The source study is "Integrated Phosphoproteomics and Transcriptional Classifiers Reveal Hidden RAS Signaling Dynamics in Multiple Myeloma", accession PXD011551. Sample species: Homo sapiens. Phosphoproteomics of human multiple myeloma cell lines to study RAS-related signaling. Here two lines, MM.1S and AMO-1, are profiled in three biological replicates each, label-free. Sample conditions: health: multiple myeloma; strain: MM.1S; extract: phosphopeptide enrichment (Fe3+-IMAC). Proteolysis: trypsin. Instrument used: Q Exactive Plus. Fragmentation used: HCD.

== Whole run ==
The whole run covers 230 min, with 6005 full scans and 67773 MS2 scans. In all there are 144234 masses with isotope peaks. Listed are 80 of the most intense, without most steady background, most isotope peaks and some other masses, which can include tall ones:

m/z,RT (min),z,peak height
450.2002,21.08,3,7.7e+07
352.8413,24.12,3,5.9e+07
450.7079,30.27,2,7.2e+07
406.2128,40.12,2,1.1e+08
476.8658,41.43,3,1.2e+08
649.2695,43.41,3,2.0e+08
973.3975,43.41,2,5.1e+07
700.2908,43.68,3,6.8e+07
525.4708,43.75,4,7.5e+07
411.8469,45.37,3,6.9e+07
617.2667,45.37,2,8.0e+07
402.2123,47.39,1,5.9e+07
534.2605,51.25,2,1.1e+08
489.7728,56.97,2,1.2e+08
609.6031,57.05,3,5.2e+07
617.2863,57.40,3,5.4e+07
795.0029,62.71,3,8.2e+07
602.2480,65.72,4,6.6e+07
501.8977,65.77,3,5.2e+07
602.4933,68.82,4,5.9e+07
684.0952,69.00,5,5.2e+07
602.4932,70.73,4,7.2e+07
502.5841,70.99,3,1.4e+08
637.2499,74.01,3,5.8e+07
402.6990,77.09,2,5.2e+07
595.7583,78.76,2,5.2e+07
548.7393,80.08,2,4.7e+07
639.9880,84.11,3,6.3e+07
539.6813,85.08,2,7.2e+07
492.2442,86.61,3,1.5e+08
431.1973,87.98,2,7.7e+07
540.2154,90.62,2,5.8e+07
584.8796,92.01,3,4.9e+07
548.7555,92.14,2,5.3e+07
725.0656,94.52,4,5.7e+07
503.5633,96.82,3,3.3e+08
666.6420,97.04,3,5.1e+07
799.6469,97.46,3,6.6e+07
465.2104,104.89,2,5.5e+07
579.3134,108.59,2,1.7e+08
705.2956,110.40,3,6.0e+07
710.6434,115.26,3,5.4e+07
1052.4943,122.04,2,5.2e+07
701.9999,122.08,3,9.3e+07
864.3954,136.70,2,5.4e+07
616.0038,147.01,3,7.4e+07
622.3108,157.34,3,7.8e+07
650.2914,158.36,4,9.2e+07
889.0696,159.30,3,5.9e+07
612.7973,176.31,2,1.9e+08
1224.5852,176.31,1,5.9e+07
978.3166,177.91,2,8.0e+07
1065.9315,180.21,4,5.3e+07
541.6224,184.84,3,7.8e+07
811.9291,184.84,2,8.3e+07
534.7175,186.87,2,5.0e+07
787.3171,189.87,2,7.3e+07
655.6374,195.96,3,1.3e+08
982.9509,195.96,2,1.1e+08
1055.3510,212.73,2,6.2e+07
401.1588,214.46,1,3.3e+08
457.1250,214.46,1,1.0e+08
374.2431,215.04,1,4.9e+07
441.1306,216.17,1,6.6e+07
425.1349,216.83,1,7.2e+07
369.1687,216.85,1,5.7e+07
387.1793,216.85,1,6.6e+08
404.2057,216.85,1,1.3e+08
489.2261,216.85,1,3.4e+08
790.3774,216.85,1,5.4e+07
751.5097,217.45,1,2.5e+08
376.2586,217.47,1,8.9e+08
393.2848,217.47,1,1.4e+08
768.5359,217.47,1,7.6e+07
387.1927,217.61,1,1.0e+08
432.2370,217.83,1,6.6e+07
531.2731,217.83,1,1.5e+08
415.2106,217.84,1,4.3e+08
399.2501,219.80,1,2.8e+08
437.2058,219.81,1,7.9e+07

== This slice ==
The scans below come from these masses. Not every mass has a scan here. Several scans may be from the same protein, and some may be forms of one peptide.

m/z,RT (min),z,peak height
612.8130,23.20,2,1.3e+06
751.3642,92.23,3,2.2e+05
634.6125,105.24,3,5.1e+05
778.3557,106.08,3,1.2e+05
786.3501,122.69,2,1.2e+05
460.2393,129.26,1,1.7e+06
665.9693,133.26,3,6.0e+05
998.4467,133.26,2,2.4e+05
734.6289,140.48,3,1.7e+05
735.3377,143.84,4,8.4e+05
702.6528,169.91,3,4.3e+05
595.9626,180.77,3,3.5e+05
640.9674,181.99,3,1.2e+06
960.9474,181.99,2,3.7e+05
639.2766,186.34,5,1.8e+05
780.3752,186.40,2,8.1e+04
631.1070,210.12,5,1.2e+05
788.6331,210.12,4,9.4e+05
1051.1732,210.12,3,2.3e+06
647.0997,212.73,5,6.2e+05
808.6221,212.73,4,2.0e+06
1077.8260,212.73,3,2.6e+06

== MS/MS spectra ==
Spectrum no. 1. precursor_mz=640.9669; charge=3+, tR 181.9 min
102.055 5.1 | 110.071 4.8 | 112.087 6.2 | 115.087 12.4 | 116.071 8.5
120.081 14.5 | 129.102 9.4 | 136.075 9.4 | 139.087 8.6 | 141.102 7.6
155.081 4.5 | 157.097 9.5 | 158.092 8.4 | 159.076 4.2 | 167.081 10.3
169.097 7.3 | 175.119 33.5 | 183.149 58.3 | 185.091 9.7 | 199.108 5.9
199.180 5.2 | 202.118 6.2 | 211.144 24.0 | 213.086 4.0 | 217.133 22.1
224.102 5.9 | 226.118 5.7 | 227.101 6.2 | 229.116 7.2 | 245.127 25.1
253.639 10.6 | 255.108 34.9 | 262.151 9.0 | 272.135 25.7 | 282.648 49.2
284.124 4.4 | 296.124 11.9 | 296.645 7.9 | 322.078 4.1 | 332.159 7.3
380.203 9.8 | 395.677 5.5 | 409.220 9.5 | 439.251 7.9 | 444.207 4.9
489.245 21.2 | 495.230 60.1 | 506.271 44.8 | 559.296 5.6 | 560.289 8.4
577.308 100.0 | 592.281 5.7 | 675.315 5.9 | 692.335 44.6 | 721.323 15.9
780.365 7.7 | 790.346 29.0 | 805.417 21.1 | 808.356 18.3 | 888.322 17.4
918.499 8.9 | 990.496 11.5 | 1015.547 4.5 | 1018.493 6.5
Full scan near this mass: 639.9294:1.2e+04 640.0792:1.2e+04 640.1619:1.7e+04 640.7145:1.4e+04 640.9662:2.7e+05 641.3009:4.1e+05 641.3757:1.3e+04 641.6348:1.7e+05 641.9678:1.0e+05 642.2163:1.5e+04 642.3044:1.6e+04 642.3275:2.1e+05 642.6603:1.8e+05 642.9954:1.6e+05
Fragment annotation:
102.055	immonium E
112.087	immonium R-NH3
120.081	immonium F
141.102	int AP-CO
155.081	int PG
157.097	int SP-CO
158.092	y1-NH3+
167.081	int SP-H2O
169.097	int AP
175.119	y1+
183.149	int PL-CO
185.091	int SP
199.108	int PE-CO
211.144	int PL
227.101	int PE
229.116	int LD
245.127	y2-NH3+
253.639	y4++
255.108	b2-NH3+
262.151	y2+
272.135	b2+
284.124	int DAP
296.645	b6-H3PO4++
322.078	int PGS[Phospho]
332.159	int PFS
409.220	y3+
439.251	int PLLD
489.245	y4-NH3+
495.230	b5-H3PO4+
506.271	y4+
559.296	y5-H2O+
577.308	y5+
592.281	b6-H3PO4+
675.315	y6-NH3+
692.335	y6+
721.323	b7-H3PO4+
805.417	y7+
808.356	b8-H3PO4+
888.322	b8-H2O+
918.499	y8+
1015.547	y9+
1018.493	b10-H3PO4+
Sequences that fit:
* DRPGS[Phospho]PESPLLDAPFSR (very strong, 99%)
From: Protein Shroom3 (SHROOM3, Q8TF72)

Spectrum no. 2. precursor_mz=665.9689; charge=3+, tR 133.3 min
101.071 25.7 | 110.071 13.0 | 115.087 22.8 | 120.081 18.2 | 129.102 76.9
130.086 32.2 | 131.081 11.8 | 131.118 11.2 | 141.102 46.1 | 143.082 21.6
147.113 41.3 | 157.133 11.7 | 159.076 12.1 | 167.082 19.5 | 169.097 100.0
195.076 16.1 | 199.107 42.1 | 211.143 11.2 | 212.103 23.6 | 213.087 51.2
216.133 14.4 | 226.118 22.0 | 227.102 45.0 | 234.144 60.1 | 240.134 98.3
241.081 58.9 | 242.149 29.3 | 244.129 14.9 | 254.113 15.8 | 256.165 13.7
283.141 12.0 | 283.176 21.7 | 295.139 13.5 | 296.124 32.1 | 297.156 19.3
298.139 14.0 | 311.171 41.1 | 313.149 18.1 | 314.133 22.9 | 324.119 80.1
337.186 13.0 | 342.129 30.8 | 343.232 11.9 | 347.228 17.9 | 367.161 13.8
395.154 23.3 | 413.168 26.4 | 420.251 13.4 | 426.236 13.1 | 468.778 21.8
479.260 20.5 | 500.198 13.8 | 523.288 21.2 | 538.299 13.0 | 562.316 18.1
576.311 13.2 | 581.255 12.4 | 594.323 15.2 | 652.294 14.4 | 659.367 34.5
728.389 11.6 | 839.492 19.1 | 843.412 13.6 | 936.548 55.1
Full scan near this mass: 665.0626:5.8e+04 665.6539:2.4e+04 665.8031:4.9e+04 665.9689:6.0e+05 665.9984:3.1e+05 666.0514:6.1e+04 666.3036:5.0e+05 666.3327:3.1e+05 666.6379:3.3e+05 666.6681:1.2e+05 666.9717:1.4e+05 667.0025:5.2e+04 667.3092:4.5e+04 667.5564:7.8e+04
Fragment annotation:
101.071	immonium Q
115.087	a2+
129.102	y1-H2O+
130.086	y1-NH3+
143.082	b2+
147.113	y1+
216.133	y2-H2O+
234.144	y2+
256.165	b3+
347.228	y3+
538.299	b6-H2O+
562.316	y5+
659.367	y6+
728.389	y7-H3PO4+
843.412	y8-H3PO4+
Sequences that fit:
* AALQTAPESADDS[Phospho]PSQLSK (strong, 90%)
From: Forkhead box protein O3 (FOXO3, O43524)

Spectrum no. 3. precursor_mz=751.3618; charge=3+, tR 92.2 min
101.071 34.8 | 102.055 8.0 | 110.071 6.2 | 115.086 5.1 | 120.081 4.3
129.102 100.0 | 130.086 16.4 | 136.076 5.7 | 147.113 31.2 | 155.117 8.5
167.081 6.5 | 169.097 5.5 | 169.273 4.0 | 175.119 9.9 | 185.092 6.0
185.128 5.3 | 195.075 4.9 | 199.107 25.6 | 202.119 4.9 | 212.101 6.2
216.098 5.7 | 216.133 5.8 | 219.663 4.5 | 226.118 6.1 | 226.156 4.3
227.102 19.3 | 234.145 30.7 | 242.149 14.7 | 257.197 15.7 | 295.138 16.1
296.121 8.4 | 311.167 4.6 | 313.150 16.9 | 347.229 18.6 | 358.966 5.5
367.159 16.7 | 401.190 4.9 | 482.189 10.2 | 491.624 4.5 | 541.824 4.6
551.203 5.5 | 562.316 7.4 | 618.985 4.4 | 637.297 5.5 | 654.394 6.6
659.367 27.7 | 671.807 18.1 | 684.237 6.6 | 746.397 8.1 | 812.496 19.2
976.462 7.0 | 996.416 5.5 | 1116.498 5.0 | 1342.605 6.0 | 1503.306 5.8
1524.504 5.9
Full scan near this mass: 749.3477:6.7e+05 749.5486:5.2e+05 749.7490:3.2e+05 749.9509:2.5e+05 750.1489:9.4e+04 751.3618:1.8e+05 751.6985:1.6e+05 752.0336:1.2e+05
Compared with scan 2, this peptide measures about 256.18 Da heavier. Recurring here: that scan's y1+, y2+, y3+, y5+ and y6+.
Fragment annotation:
101.071	immonium Q
102.055	immonium E
129.102	b2++
130.086	y1-NH3+
147.113	y1+
167.081	int SP-H2O
169.097	int AP
185.092	int SP
185.128	int AL
199.107	int PE-CO
216.098	int SQ
216.133	y2-H2O+
227.102	int PE
234.145	y2+
242.149	int LQ
257.197	b2+
295.138	int PSQ-H2O
313.150	int PSQ
347.229	y3+
562.316	y5+
659.367	y6+
671.807	y13-H3PO4++
746.397	y7+
812.496	b8+
976.462	y9+
1342.605	y13-H3PO4+
Sequences that fit:
* KKAALQTAPES[Phospho]ADDSPSQLSK (moderate, 80%)
* KKAALQTAPESADDS[Phospho]PSQLSK (very weak, 10%)
The fragments leave the site open.
From: Forkhead box protein O3 (FOXO3, O43524)

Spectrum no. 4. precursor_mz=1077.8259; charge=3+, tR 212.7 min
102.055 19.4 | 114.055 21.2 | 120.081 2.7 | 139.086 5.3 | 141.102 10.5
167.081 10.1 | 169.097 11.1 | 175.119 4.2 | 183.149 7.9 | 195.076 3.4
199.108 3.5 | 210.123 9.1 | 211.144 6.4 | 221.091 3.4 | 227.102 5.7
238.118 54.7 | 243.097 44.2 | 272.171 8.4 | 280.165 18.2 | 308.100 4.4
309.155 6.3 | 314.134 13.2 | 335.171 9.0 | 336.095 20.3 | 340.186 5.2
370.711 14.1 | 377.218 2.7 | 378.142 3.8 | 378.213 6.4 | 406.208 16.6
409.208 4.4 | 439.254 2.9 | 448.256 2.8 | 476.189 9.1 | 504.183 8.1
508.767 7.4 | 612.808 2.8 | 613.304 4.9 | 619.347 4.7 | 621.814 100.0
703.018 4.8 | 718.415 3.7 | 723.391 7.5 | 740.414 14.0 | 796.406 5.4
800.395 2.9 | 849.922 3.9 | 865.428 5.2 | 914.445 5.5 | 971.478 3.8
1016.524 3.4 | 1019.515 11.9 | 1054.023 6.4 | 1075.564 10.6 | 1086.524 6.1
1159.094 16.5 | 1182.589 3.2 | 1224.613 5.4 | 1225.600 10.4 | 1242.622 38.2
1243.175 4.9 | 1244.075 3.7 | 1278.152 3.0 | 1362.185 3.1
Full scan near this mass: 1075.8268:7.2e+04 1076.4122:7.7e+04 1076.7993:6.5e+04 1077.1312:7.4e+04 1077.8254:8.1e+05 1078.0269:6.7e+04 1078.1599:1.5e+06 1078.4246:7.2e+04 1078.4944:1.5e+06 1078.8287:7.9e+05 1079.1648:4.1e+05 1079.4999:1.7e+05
Fragment annotation:
102.055	immonium E
114.055	b1+
120.081	immonium F
141.102	int AP-CO
169.097	int AP
175.119	y1+
183.149	int PL-CO
199.108	int PE-CO
211.144	int PL
227.102	int PE
243.097	b2+
272.171	y2+
314.134	b3+
336.095	int PAS[Phospho]
340.186	int PLE
370.711	y6++
378.142	int PLS[Phospho]
439.254	int PLEV
504.183	int PAS[Phospho]PA
508.767	y8++
612.808	y10-H2O++
613.304	y10-NH3++
621.814	y10++
723.391	y6-NH3+
740.414	y6+
800.395	y13++
849.922	y14++
914.445	y15++
1016.524	y8+
1019.515	y17++
1054.023	y18-H3PO4++
1159.094	y20-H3PO4++
1224.613	y10-H2O+
1225.600	y10-NH3+
1242.622	y10+
Sequences that fit:
* [Acetyl]-AEAPAS[Phospho]PAPLS[Phospho]PLEVELDPEFEPQSRPR (very strong, 99%)
From: Forkhead box protein O3 (FOXO3, O43524) (or a close relative)

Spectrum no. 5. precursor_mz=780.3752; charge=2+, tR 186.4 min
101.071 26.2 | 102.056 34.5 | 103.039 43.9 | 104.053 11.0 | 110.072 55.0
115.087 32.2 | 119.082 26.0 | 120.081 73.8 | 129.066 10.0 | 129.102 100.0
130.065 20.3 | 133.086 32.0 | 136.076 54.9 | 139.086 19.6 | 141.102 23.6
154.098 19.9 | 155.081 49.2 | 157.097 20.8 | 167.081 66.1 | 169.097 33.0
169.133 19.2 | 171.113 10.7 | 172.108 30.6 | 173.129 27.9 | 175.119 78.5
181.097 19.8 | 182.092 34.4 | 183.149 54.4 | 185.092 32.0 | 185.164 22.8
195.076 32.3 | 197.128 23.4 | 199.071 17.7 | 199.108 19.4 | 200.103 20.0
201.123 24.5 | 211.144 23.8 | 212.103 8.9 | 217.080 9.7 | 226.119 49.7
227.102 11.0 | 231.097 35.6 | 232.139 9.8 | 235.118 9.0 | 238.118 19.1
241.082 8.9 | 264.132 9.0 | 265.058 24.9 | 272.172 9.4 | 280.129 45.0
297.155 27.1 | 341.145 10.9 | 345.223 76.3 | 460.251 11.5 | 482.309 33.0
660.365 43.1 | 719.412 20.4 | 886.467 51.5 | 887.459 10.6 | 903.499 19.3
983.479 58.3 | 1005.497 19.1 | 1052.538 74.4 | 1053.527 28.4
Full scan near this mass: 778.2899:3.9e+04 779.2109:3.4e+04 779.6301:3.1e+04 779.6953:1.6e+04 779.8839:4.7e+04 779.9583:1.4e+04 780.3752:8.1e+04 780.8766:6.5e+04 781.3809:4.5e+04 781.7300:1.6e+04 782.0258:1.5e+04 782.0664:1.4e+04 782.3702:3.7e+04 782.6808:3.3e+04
Fragment annotation:
101.071	a1+
102.056	immonium E
172.108	a2+
175.119	y1+
182.092	b2-H2O+
200.103	b2+
232.139	y2+
280.129	b3-NH3+
297.155	b3+
345.223	y3+
460.251	y4+
660.365	y6+
886.467	y8+
1052.538	y10-H3PO4+
Sequences that fit:
* QAPLPS[Phospho]PESLDLGR (very strong, 99%)
From: Nuclear factor of activated T-cells, cytoplasmic 3 (NFATC3, Q12968)

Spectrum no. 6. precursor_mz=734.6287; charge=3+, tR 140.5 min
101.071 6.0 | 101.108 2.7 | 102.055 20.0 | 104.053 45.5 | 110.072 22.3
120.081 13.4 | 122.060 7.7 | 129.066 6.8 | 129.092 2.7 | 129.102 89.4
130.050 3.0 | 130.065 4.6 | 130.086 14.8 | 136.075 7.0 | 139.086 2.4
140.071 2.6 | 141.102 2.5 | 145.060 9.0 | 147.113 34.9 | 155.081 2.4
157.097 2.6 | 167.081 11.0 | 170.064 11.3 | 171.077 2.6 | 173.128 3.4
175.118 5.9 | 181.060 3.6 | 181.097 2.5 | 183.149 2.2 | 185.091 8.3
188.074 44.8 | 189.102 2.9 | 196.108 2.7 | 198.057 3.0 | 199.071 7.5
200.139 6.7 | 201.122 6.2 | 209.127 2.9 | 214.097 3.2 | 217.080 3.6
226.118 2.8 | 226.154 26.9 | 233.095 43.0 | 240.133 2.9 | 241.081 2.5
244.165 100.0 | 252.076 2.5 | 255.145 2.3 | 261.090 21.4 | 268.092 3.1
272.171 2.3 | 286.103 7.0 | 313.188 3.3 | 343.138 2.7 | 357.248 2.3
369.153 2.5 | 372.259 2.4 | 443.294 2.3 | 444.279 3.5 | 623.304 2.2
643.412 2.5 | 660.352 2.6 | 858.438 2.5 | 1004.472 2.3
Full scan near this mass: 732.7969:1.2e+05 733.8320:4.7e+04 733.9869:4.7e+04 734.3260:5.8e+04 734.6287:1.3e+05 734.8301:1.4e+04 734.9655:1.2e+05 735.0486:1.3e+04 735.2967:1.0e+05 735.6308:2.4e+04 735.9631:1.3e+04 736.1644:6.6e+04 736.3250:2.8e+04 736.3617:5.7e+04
Fragment annotation:
101.071	immonium Q
101.108	immonium K
102.055	immonium E
104.053	immonium M
120.081	immonium F
129.102	y1-H2O+
130.086	y1-NH3+
147.113	y1+
157.097	int PS-CO
167.081	int PS-H2O
173.128	int SL-CO
185.091	int PS
199.071	int ES-H2O
201.122	int SL
217.080	int ES
226.154	y2-H2O+
233.095	a2+
244.165	y2+
261.090	b2+
313.188	int PSK
357.248	y3+
444.279	y4+
660.352	y6+
1004.472	y9+
Sequences that fit:
* MESS[Phospho]FGS[Phospho]PSKQESSESLPK (very weak, 20%)
* MES[Phospho]SFGS[Phospho]PSKQESSESLPK (very weak, 15%)
* MESS[Phospho]FGSPSKQES[Phospho]SESLPK (very weak, 10%)
* MES[Phospho]SFGSPSKQES[Phospho]SESLPK (very weak, 10%)
The fragments leave the site open.
From: Activating transcription factor 7-interacting protein 1 (ATF7IP, Q6VMQ6), if the peptide is right

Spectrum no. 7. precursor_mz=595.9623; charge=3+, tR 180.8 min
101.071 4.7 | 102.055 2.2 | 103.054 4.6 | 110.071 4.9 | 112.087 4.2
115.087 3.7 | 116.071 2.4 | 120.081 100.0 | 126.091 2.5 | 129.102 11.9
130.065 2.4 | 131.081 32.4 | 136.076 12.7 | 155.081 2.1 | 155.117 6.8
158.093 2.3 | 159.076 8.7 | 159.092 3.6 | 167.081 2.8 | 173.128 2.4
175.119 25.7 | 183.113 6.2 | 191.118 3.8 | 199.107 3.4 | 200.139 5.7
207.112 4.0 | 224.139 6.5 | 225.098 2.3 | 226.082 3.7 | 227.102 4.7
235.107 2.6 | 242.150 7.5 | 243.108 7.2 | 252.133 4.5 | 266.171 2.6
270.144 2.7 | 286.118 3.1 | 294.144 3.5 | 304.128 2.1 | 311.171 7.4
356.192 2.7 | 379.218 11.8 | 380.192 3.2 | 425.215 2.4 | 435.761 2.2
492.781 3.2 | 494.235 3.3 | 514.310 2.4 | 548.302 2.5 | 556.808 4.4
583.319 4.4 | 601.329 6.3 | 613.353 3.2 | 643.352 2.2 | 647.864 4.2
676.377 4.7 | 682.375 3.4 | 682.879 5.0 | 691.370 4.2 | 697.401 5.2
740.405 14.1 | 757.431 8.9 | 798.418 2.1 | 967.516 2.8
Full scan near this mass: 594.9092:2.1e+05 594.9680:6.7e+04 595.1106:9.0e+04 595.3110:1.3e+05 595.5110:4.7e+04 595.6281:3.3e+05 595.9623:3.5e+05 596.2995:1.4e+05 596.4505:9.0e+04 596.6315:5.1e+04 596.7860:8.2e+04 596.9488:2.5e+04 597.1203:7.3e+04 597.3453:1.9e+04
Fragment annotation:
101.071	immonium Q
102.055	immonium E
112.087	immonium R-NH3
120.081	immonium F
131.081	a2+
158.093	y1-NH3+
159.076	b2+
175.119	y1+
199.107	int PE-CO
207.112	int FS-CO
227.102	int PE
235.107	int FS
242.150	int LQ
243.108	int QN
266.171	y4++
356.192	int LQN
379.218	y6++
435.761	y7++
492.781	y8++
514.310	y4-NH3+
548.302	y9-NH3++
556.808	y9++
583.319	int PESLR
613.353	y10++
643.352	y5-NH3+
647.864	y11-H3PO4++
740.405	y6-NH3+
757.431	y6+
Sequences that fit:
* SAFSS[Phospho]LQNIPESLRR via the M+1 peak (strong, 95%)
From: Protein Shroom3 (SHROOM3, Q8TF72)

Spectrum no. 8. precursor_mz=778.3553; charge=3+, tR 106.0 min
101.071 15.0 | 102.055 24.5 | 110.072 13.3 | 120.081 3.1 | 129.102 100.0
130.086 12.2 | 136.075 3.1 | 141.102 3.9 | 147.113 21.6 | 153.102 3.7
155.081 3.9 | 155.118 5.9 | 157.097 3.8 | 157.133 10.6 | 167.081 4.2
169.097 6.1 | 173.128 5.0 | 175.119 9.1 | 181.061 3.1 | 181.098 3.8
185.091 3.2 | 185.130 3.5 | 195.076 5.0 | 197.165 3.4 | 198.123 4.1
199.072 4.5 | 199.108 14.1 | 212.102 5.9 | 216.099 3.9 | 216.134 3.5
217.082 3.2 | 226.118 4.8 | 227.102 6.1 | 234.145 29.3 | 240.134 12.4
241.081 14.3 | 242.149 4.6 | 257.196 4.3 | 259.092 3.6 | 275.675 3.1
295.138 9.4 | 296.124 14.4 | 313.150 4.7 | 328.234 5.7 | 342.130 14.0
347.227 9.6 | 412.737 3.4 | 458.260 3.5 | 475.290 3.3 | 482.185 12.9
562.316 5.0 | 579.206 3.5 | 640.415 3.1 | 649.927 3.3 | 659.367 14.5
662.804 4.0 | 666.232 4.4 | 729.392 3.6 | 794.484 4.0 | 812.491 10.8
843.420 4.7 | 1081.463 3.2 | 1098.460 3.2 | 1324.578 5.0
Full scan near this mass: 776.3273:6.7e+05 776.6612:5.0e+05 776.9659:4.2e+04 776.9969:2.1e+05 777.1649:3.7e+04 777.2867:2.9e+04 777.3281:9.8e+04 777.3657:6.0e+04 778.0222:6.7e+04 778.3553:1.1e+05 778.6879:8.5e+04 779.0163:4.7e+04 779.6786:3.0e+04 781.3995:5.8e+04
Fragment annotation:
101.071	immonium Q
102.055	immonium E
129.102	b2++
130.086	y1-NH3+
141.102	int AP-CO
147.113	y1+
157.097	int PS-CO
157.133	int AL-CO
167.081	int PS-H2O
169.097	int AP
185.091	int PS
185.130	int AL
199.108	int PE-CO
216.099	int SQ
216.134	y2-H2O+
227.102	int PE
234.145	y2+
242.149	int LQ
257.196	b2+
295.138	int PSQ-H2O
313.150	int PSQ
328.234	b3+
347.227	y3+
458.260	y4-NH3+
475.290	y4+
562.316	y5+
640.415	b6+
659.367	y6+
794.484	b8-H2O+
812.491	b8+
843.420	y8-H3PO4+
Sequences that fit:
* KKAALQTAPES[Phospho]ADDS[Phospho]PSQLSK via the M+1 peak (strong, 95%)
From: Forkhead box protein O3 (FOXO3, O43524)

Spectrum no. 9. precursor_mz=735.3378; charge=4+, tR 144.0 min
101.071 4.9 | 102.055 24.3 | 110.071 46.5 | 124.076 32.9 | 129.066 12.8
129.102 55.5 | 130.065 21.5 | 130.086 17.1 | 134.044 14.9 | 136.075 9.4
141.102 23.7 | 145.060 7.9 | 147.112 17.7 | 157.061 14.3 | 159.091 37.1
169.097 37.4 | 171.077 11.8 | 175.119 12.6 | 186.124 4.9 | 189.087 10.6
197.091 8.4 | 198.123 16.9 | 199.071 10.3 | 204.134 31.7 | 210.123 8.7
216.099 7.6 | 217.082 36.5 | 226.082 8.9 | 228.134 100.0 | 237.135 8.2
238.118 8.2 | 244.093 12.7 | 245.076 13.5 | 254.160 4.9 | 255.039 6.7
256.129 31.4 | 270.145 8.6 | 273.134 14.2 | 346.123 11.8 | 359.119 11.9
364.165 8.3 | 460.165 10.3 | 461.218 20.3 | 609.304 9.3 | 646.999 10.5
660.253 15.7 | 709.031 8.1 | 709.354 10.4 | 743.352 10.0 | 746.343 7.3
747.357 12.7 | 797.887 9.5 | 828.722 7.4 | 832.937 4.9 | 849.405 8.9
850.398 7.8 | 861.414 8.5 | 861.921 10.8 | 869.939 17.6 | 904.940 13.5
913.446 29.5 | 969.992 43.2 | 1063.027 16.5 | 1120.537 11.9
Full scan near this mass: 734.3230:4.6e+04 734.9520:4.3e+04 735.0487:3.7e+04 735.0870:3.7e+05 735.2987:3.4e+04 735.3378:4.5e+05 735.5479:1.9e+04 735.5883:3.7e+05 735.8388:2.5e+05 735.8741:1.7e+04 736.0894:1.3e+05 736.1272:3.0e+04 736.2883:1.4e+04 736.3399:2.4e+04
Fragment annotation:
102.055	immonium E
129.102	y1-H2O+
130.086	y1-NH3+
147.112	y1+
157.061	b2-H3PO4+
159.091	immonium W
186.124	y2-H2O+
204.134	y2+
216.099	int ASG
255.039	b2+
256.129	b3-H3PO4+
346.123	int TDE
359.119	int DEN
364.165	y3+
460.165	int TDEN
461.218	y4+
609.304	y18+++
646.999	y19+++
709.031	y20+++
743.352	y15++
746.343	y7+
861.414	y17-NH3++
861.921	y17-NH3++ isotope
869.939	y17++
904.940	y18-NH3++
913.446	y18++
969.992	y19++
1063.027	y20++
Sequences that fit:
* SS[Phospho]VTDENWLSPRPASGPSSRPTSPC[Carbamidomethyl]GK via the M+1 peak (moderate, 65%)
* S[Phospho]SVTDENWLSPRPASGPSSRPTSPC[Carbamidomethyl]GK via the M+1 peak (very weak, 20%)
The fragments leave the site open.
From: Nuclear factor of activated T-cells, cytoplasmic 3 (NFATC3, Q12968)

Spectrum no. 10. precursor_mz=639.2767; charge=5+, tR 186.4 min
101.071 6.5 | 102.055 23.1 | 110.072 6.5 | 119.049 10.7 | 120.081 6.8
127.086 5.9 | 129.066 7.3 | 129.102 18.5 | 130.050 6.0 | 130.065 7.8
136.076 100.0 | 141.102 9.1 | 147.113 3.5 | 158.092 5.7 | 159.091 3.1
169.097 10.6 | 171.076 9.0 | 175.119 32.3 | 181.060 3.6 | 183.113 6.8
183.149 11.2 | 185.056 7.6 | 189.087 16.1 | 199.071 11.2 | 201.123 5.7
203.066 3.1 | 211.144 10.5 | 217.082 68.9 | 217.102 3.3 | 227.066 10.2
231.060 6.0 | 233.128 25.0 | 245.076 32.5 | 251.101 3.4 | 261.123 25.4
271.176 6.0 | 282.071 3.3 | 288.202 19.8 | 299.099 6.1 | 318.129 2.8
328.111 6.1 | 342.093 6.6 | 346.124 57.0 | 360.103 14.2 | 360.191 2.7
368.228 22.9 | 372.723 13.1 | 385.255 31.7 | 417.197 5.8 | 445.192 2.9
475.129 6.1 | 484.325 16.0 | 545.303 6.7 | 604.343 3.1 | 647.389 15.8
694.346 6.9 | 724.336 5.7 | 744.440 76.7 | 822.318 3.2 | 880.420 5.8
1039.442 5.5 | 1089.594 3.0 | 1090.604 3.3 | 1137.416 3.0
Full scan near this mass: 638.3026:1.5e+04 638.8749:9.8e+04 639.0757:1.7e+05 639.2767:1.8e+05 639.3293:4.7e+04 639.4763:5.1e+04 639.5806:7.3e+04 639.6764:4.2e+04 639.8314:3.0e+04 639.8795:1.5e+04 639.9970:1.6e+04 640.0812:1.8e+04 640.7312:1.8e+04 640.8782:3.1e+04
Fragment annotation:
101.071	int AG-CO
102.055	immonium E
129.066	int AG
136.076	immonium Y
141.102	int PA-CO
158.092	y1-NH3+
169.097	int PA
175.119	y1+
183.149	int PL-CO
189.087	a2+
199.071	b2-H2O+
203.066	int DD-CO
211.144	int PL
217.082	b2+
227.066	int DE-H2O
231.060	int DD
233.128	int PY-CO
245.076	int DE
261.123	int PY
271.176	y2-NH3+
288.202	y2+
318.129	a3+
328.111	b3-H2O+
342.093	int DED-H2O
346.124	b3+
360.103	int DED
360.191	int YVP
368.228	y3-NH3+
372.723	y6++
385.255	y3+
417.197	a4+
445.192	b4+
475.129	int DEDD
484.325	y4+
647.389	y5+
744.440	y6+
Sequences that fit:
* TDEVPAGGSRS[Phospho]EAEDEDDEDYVPYVPLR via the M+2 peak (weak, 45%)
* TDEVPAGGS[Phospho]RSEAEDEDDEDYVPYVPLR via the M+2 peak (very weak, 35%)
* TDEVPAGGSRSEAEDEDDEDY[Phospho]VPYVPLR via the M+2 peak (very weak, 10%)
The fragments leave the site open.
From: Probable ATP-dependent RNA helicase DDX41 (DDX41, Q9UJV9)

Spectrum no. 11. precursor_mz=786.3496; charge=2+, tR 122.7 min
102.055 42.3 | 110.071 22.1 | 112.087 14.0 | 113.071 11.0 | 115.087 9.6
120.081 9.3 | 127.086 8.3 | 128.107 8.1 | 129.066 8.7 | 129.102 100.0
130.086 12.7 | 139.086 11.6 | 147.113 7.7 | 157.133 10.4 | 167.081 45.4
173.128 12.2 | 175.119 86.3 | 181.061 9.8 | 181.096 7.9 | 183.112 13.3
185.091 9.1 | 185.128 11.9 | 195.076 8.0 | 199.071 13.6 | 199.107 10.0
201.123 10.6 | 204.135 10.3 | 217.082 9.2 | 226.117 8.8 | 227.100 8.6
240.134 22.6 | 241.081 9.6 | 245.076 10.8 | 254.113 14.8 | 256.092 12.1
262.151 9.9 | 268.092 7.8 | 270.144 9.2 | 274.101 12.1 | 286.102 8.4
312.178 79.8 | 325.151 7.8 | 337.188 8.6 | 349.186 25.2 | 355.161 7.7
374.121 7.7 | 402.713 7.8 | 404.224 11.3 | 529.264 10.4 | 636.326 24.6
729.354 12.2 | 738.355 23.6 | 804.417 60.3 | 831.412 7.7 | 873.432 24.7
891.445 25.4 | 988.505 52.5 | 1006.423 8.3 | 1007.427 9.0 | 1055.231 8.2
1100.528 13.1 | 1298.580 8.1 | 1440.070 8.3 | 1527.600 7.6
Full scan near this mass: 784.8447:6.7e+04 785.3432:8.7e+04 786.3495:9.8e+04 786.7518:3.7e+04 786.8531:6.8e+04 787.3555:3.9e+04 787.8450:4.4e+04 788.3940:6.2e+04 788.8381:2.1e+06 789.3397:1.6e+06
Fragment annotation:
102.055	a1+
112.087	immonium R-NH3
175.119	y1+
199.071	b2-H2O+
217.082	b2+
262.151	y2+
286.102	b3-H2O+
349.186	y3+
402.713	y8++
529.264	y11-H3PO4++
636.326	y6+
804.417	y8+
873.432	y9-H2O+
891.445	y9+
988.505	y10+
Sequences that fit:
* ESSLS[Phospho]PSPASSISSR (strong, 95%)
From: Nuclear factor of activated T-cells, cytoplasmic 3 (NFATC3, Q12968)

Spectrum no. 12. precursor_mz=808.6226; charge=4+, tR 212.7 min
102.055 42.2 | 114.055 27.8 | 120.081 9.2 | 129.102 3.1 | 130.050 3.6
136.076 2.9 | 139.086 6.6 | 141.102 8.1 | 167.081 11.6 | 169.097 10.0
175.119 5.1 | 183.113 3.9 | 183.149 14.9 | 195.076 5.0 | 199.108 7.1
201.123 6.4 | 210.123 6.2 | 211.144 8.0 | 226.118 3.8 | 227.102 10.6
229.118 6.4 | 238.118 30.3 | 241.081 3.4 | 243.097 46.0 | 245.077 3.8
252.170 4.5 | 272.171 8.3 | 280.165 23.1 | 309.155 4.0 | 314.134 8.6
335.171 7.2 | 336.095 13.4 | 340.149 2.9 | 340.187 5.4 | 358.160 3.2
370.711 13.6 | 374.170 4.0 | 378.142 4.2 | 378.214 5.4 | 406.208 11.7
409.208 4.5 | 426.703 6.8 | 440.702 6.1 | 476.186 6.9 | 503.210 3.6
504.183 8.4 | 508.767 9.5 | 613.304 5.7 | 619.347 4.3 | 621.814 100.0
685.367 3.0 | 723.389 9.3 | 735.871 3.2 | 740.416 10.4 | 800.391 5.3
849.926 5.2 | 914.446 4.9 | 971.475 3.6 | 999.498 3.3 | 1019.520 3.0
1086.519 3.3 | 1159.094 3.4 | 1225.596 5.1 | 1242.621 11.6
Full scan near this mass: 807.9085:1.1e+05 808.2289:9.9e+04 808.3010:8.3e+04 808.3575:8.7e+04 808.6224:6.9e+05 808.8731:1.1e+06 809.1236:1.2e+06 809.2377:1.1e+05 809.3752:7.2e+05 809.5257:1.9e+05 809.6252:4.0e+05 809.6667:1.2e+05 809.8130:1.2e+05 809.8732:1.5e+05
Same neutral mass as scan 4, at another charge and at about the same time. Recurring here: that scan's y6++, y8++, y10+, y10++, y13++, y14++, y15++ and y17++.
Fragment annotation:
102.055	immonium E
114.055	b1+
120.081	immonium F
141.102	int AP-CO
169.097	int AP
175.119	y1+
183.149	int PL-CO
199.108	int PE-CO
201.123	int EV-CO
211.144	int PL
226.118	int PQ
227.102	int PE
229.118	int EV
243.097	b2+
272.171	y2+
314.134	b3+
336.095	int PAS[Phospho]
340.149	int EVE-H2O
340.187	int PLE
358.160	int EVE
370.711	y6++
374.170	int PEF
378.142	int PLS[Phospho]
503.210	int PEFE
504.183	int PAS[Phospho]PA
508.767	y8++
613.304	y10-NH3++
621.814	y10++
723.389	y6-NH3+
735.871	y12++
740.416	y6+
800.391	y13++
849.926	y14++
914.446	y15++
999.498	y8-NH3+
1019.520	y17++
1159.094	y20-H3PO4++
1225.596	y10-NH3+
1242.621	y10+
Sequences that fit:
* [Acetyl]-AEAPAS[Phospho]PAPLS[Phospho]PLEVELDPEFEPQSRPR (very strong, 99%)
From: Forkhead box protein O3 (FOXO3, O43524) (or a close relative)

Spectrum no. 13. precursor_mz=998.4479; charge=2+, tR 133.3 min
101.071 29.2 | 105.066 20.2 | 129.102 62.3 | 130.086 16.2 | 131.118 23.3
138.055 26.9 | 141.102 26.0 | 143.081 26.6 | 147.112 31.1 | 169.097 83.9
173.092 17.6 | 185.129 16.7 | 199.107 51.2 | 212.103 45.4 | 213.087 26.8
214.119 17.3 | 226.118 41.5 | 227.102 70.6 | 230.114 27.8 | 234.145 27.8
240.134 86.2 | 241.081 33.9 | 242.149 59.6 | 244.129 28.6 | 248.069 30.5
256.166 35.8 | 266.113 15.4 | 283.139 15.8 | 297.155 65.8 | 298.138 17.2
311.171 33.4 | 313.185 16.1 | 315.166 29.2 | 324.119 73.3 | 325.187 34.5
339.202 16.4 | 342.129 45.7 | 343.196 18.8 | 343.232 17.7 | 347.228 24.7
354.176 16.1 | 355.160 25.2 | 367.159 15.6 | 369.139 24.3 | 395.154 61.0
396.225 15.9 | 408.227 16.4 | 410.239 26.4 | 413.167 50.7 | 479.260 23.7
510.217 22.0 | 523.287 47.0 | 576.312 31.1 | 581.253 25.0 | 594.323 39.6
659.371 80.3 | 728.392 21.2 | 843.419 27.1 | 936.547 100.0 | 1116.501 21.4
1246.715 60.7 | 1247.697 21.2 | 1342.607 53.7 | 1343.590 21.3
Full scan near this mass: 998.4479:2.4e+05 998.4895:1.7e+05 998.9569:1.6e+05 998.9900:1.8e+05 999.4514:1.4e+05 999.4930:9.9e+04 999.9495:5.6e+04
The same neutral mass as scan 2, in a different charge state and at about the same time. The peaks in common include that scan's b2+, b3+, y1+, y2+, y3+ and y6+.
Fragment annotation:
101.071	immonium Q
129.102	y1-H2O+
130.086	y1-NH3+
143.081	b2+
147.112	y1+
234.145	y2+
256.166	b3+
347.228	y3+
659.371	y6+
728.392	y7-H3PO4+
843.419	y8-H3PO4+
1342.607	y13-H3PO4+
Sequences that fit:
* AALQTAPESADDS[Phospho]PSQLSK (very strong, 98%)
From: Forkhead box protein O3 (FOXO3, O43524)

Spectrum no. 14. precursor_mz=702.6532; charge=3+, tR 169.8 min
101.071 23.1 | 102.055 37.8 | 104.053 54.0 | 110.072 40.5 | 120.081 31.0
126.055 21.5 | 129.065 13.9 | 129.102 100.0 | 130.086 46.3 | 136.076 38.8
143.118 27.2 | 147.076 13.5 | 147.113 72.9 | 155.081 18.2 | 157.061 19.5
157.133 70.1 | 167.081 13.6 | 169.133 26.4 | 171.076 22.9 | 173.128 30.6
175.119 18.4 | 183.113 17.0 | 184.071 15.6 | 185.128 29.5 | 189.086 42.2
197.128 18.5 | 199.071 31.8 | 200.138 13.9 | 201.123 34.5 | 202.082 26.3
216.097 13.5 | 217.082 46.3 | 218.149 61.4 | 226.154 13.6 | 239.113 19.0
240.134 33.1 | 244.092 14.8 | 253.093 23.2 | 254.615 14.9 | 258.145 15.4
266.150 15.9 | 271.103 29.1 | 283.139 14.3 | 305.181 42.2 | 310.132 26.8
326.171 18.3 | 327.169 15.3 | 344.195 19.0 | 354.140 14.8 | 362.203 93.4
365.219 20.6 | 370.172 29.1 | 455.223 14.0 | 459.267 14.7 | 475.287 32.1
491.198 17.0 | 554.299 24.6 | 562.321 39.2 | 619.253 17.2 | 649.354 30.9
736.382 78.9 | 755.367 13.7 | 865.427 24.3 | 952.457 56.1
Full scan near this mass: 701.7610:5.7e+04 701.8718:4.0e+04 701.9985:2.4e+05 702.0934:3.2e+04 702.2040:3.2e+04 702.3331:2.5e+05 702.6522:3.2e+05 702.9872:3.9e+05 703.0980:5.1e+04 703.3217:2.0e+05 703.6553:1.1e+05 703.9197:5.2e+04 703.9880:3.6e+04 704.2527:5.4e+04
Fragment annotation:
102.055	immonium E
104.053	immonium M
129.102	y1-H2O+
130.086	y1-NH3+
147.113	y1+
157.133	a2+
184.071	int SN-H2O
185.128	b2+
189.086	int SE-CO
199.071	int SE-H2O
200.138	y2-H2O+
201.123	y2-NH3+
202.082	int SN
216.097	int GSA
217.082	int SE
218.149	y2+
240.134	int GLS-H2O
258.145	int GLS
305.181	y3+
344.195	y4-H2O+
362.203	y4+
455.223	b5-H3PO4+
475.287	y5+
562.321	y6+
649.354	y7+
736.382	y8+
755.367	b8-H3PO4+
865.427	y9+
952.457	y10+
Sequences that fit:
* ALSNS[Phospho]VSNMGLSESSSLGSAK (weak, 55%)
* ALS[Phospho]NSVSNMGLSESSSLGSAK (very weak, 25%)
* ALSNSVS[Phospho]NMGLSESSSLGSAK (very weak, 15%)
The fragments leave the site open.
From: Forkhead box protein O3 (FOXO3, O43524)

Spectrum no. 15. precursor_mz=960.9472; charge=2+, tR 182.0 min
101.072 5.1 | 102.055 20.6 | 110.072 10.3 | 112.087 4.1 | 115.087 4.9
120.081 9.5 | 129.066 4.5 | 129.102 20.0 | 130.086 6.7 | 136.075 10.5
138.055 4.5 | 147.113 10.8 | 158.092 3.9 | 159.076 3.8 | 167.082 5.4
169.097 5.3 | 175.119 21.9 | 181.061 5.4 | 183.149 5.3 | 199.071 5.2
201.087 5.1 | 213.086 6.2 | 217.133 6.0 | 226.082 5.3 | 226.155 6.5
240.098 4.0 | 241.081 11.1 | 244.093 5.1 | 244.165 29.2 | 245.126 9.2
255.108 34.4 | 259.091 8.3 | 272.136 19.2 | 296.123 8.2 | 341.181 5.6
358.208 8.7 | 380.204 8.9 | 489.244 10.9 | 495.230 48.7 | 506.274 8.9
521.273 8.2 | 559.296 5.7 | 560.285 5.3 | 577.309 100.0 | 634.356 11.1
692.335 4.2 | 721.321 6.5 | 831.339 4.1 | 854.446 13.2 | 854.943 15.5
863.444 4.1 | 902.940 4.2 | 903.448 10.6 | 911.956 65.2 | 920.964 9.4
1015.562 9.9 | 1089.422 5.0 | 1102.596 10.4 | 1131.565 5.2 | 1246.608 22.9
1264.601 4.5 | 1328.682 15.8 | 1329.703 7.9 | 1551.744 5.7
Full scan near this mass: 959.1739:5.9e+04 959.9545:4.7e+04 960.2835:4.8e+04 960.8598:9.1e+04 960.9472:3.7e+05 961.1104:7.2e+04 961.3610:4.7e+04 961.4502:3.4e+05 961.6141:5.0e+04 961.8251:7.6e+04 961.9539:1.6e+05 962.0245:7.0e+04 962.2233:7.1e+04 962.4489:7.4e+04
Same neutral mass as scan 1, in a different charge state and at about the same time. Shared peaks include that scan's b2+, y1+, y4+, y5+, y6+ and y9+.
Fragment annotation:
102.055	immonium E
112.087	immonium R-NH3
120.081	immonium F
158.092	y1-NH3+
169.097	int AP
175.119	y1+
245.126	y2-NH3+
255.108	b2-NH3+
272.136	b2+
489.244	y4-NH3+
495.230	b5-H3PO4+
506.274	y4+
559.296	y5-H2O+
560.285	y5-NH3+
577.309	y5+
692.335	y6+
721.321	b7-H3PO4+
854.446	y16-H3PO4++
854.943	y16-H3PO4++ isotope
911.956	p-H3PO4++
1015.562	y9+
1102.596	y10+
1131.565	b11-H3PO4+
1246.608	b12-H3PO4+
1328.682	y12+
Sequences that fit:
* DRPGS[Phospho]PESPLLDAPFSR (very strong, 99%)
From: Protein Shroom3 (SHROOM3, Q8TF72)

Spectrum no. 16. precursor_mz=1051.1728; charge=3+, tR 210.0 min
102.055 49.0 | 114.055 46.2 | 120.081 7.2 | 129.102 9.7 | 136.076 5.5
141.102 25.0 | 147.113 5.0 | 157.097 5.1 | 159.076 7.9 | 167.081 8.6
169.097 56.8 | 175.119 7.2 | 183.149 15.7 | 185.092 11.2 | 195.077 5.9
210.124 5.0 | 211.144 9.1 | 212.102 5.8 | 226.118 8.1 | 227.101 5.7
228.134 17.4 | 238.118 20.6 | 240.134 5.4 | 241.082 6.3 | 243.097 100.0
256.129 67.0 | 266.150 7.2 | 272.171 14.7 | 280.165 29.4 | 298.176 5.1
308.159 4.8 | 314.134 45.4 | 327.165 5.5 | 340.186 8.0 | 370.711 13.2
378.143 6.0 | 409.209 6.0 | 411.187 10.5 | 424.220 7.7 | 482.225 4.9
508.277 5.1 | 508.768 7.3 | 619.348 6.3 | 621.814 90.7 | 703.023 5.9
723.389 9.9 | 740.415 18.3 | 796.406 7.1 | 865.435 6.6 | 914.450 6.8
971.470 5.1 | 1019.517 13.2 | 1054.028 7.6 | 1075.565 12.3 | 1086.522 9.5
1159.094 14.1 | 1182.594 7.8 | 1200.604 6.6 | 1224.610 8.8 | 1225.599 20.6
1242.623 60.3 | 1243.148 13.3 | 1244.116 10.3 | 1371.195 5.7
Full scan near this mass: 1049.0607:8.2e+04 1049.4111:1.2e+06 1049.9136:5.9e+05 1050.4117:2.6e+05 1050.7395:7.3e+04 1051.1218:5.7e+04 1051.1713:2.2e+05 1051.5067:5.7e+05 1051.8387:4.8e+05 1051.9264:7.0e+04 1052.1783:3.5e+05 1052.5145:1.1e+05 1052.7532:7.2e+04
Compared with scan 4, this peptide measures about 79.96 Da lighter. Recurring here: scan 4's y2+, y6+, y6++, y8++, y10+, y10++, y15++ and y17++.
Fragment annotation:
102.055	immonium E
114.055	b1+
120.081	immonium F
141.102	int AP-CO
157.097	int SP-CO
159.076	int AS
167.081	int SP-H2O
169.097	int AP
175.119	y1+
183.149	int PL-CO
185.092	int SP
211.144	int PL
226.118	int PQ
227.101	int PE
238.118	int PAS-H2O
240.134	int APA
243.097	b2+
256.129	int PAS
266.150	int PAP
272.171	y2+
314.134	b3+
327.165	int APAS
340.186	int PLE
370.711	y6++
378.143	int PLS[Phospho]
411.187	b4+
424.220	int PASPA
482.225	b5+
508.768	y8++
621.814	y10++
723.389	y6-NH3+
740.415	y6+
914.450	y15++
1019.517	y17++
1054.028	y18-H3PO4++
1159.094	y20-H3PO4++
1224.610	y10-H2O+
1225.599	y10-NH3+
1242.623	y10+
1243.148	y22-H3PO4++
Sequences that fit:
* [Acetyl]-AEAPASPAPLS[Phospho]PLEVELDPEFEPQSRPR (very strong, 99%)
From: Forkhead box protein O3 (FOXO3, O43524) (or a close relative)

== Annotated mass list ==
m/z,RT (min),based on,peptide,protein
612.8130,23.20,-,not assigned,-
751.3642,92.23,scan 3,KKAALQTAPES[Phospho]ADDSPSQLSK (site uncertain),FOXO3
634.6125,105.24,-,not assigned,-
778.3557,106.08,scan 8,KKAALQTAPES[Phospho]ADDS[Phospho]PSQLSK via the M+1 peak,FOXO3
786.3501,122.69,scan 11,ESSLS[Phospho]PSPASSISSR,NFATC3
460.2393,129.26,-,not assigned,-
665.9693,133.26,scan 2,AALQTAPESADDS[Phospho]PSQLSK,FOXO3
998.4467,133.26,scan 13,AALQTAPESADDS[Phospho]PSQLSK,FOXO3
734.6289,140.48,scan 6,MESS[Phospho]FGS[Phospho]PSKQESSESLPK (only a guess),"ATF7IP, if the peptide is right"
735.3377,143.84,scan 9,SS[Phospho]VTDENWLSPRPASGPSSRPTSPC[Carbamidomethyl]GK via the M+1 peak (site uncertain),NFATC3
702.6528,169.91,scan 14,ALSNS[Phospho]VSNMGLSESSSLGSAK (site uncertain),FOXO3
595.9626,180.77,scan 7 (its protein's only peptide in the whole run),SAFSS[Phospho]LQNIPESLRR via the M+1 peak,SHROOM3 (rests on one peptide)
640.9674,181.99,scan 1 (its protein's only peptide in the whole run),DRPGS[Phospho]PESPLLDAPFSR,SHROOM3 (rests on one peptide)
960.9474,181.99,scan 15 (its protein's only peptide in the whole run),DRPGS[Phospho]PESPLLDAPFSR,SHROOM3 (rests on one peptide)
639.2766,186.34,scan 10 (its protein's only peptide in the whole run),TDEVPAGGSRS[Phospho]EAEDEDDEDYVPYVPLR via the M+2 peak (site uncertain),DDX41 (rests on one peptide)
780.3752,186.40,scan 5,QAPLPS[Phospho]PESLDLGR,NFATC3
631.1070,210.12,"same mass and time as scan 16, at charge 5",[Acetyl]-AEAPASPAPLS[Phospho]PLEVELDPEFEPQSRPR,FOXO3 (or a close relative)
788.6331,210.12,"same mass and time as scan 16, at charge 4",[Acetyl]-AEAPASPAPLS[Phospho]PLEVELDPEFEPQSRPR,FOXO3 (or a close relative)
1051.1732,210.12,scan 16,[Acetyl]-AEAPASPAPLS[Phospho]PLEVELDPEFEPQSRPR,FOXO3 (or a close relative)
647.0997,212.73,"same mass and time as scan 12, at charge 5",[Acetyl]-AEAPAS[Phospho]PAPLS[Phospho]PLEVELDPEFEPQSRPR,FOXO3 (or a close relative)
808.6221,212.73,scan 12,[Acetyl]-AEAPAS[Phospho]PAPLS[Phospho]PLEVELDPEFEPQSRPR,FOXO3 (or a close relative)
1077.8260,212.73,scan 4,[Acetyl]-AEAPAS[Phospho]PAPLS[Phospho]PLEVELDPEFEPQSRPR,FOXO3 (or a close relative)

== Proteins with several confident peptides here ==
- Scans 1, 7 and 15: 2 peptides of Protein Shroom3 (SHROOM3, Q8TF72). These scans cover residues 660-674 and 906-922 of its 1996 residues.
- Scans 2, 3, 4, 8, 12, 13, 14 and 16: 4 peptides of Forkhead box protein O3 (FOXO3, O43524). These scans cover residues 2-29, 270-290 and 549-569 of its 673 residues. 1 of the peptides could also come from a close relative.
- Scans 5, 9 and 11: 3 peptides of Nuclear factor of activated T-cells, cytoplasmic 3 (NFATC3, Q12968). These scans cover residues 159-173, 247-273 and 1058-1071 of its 1075 residues.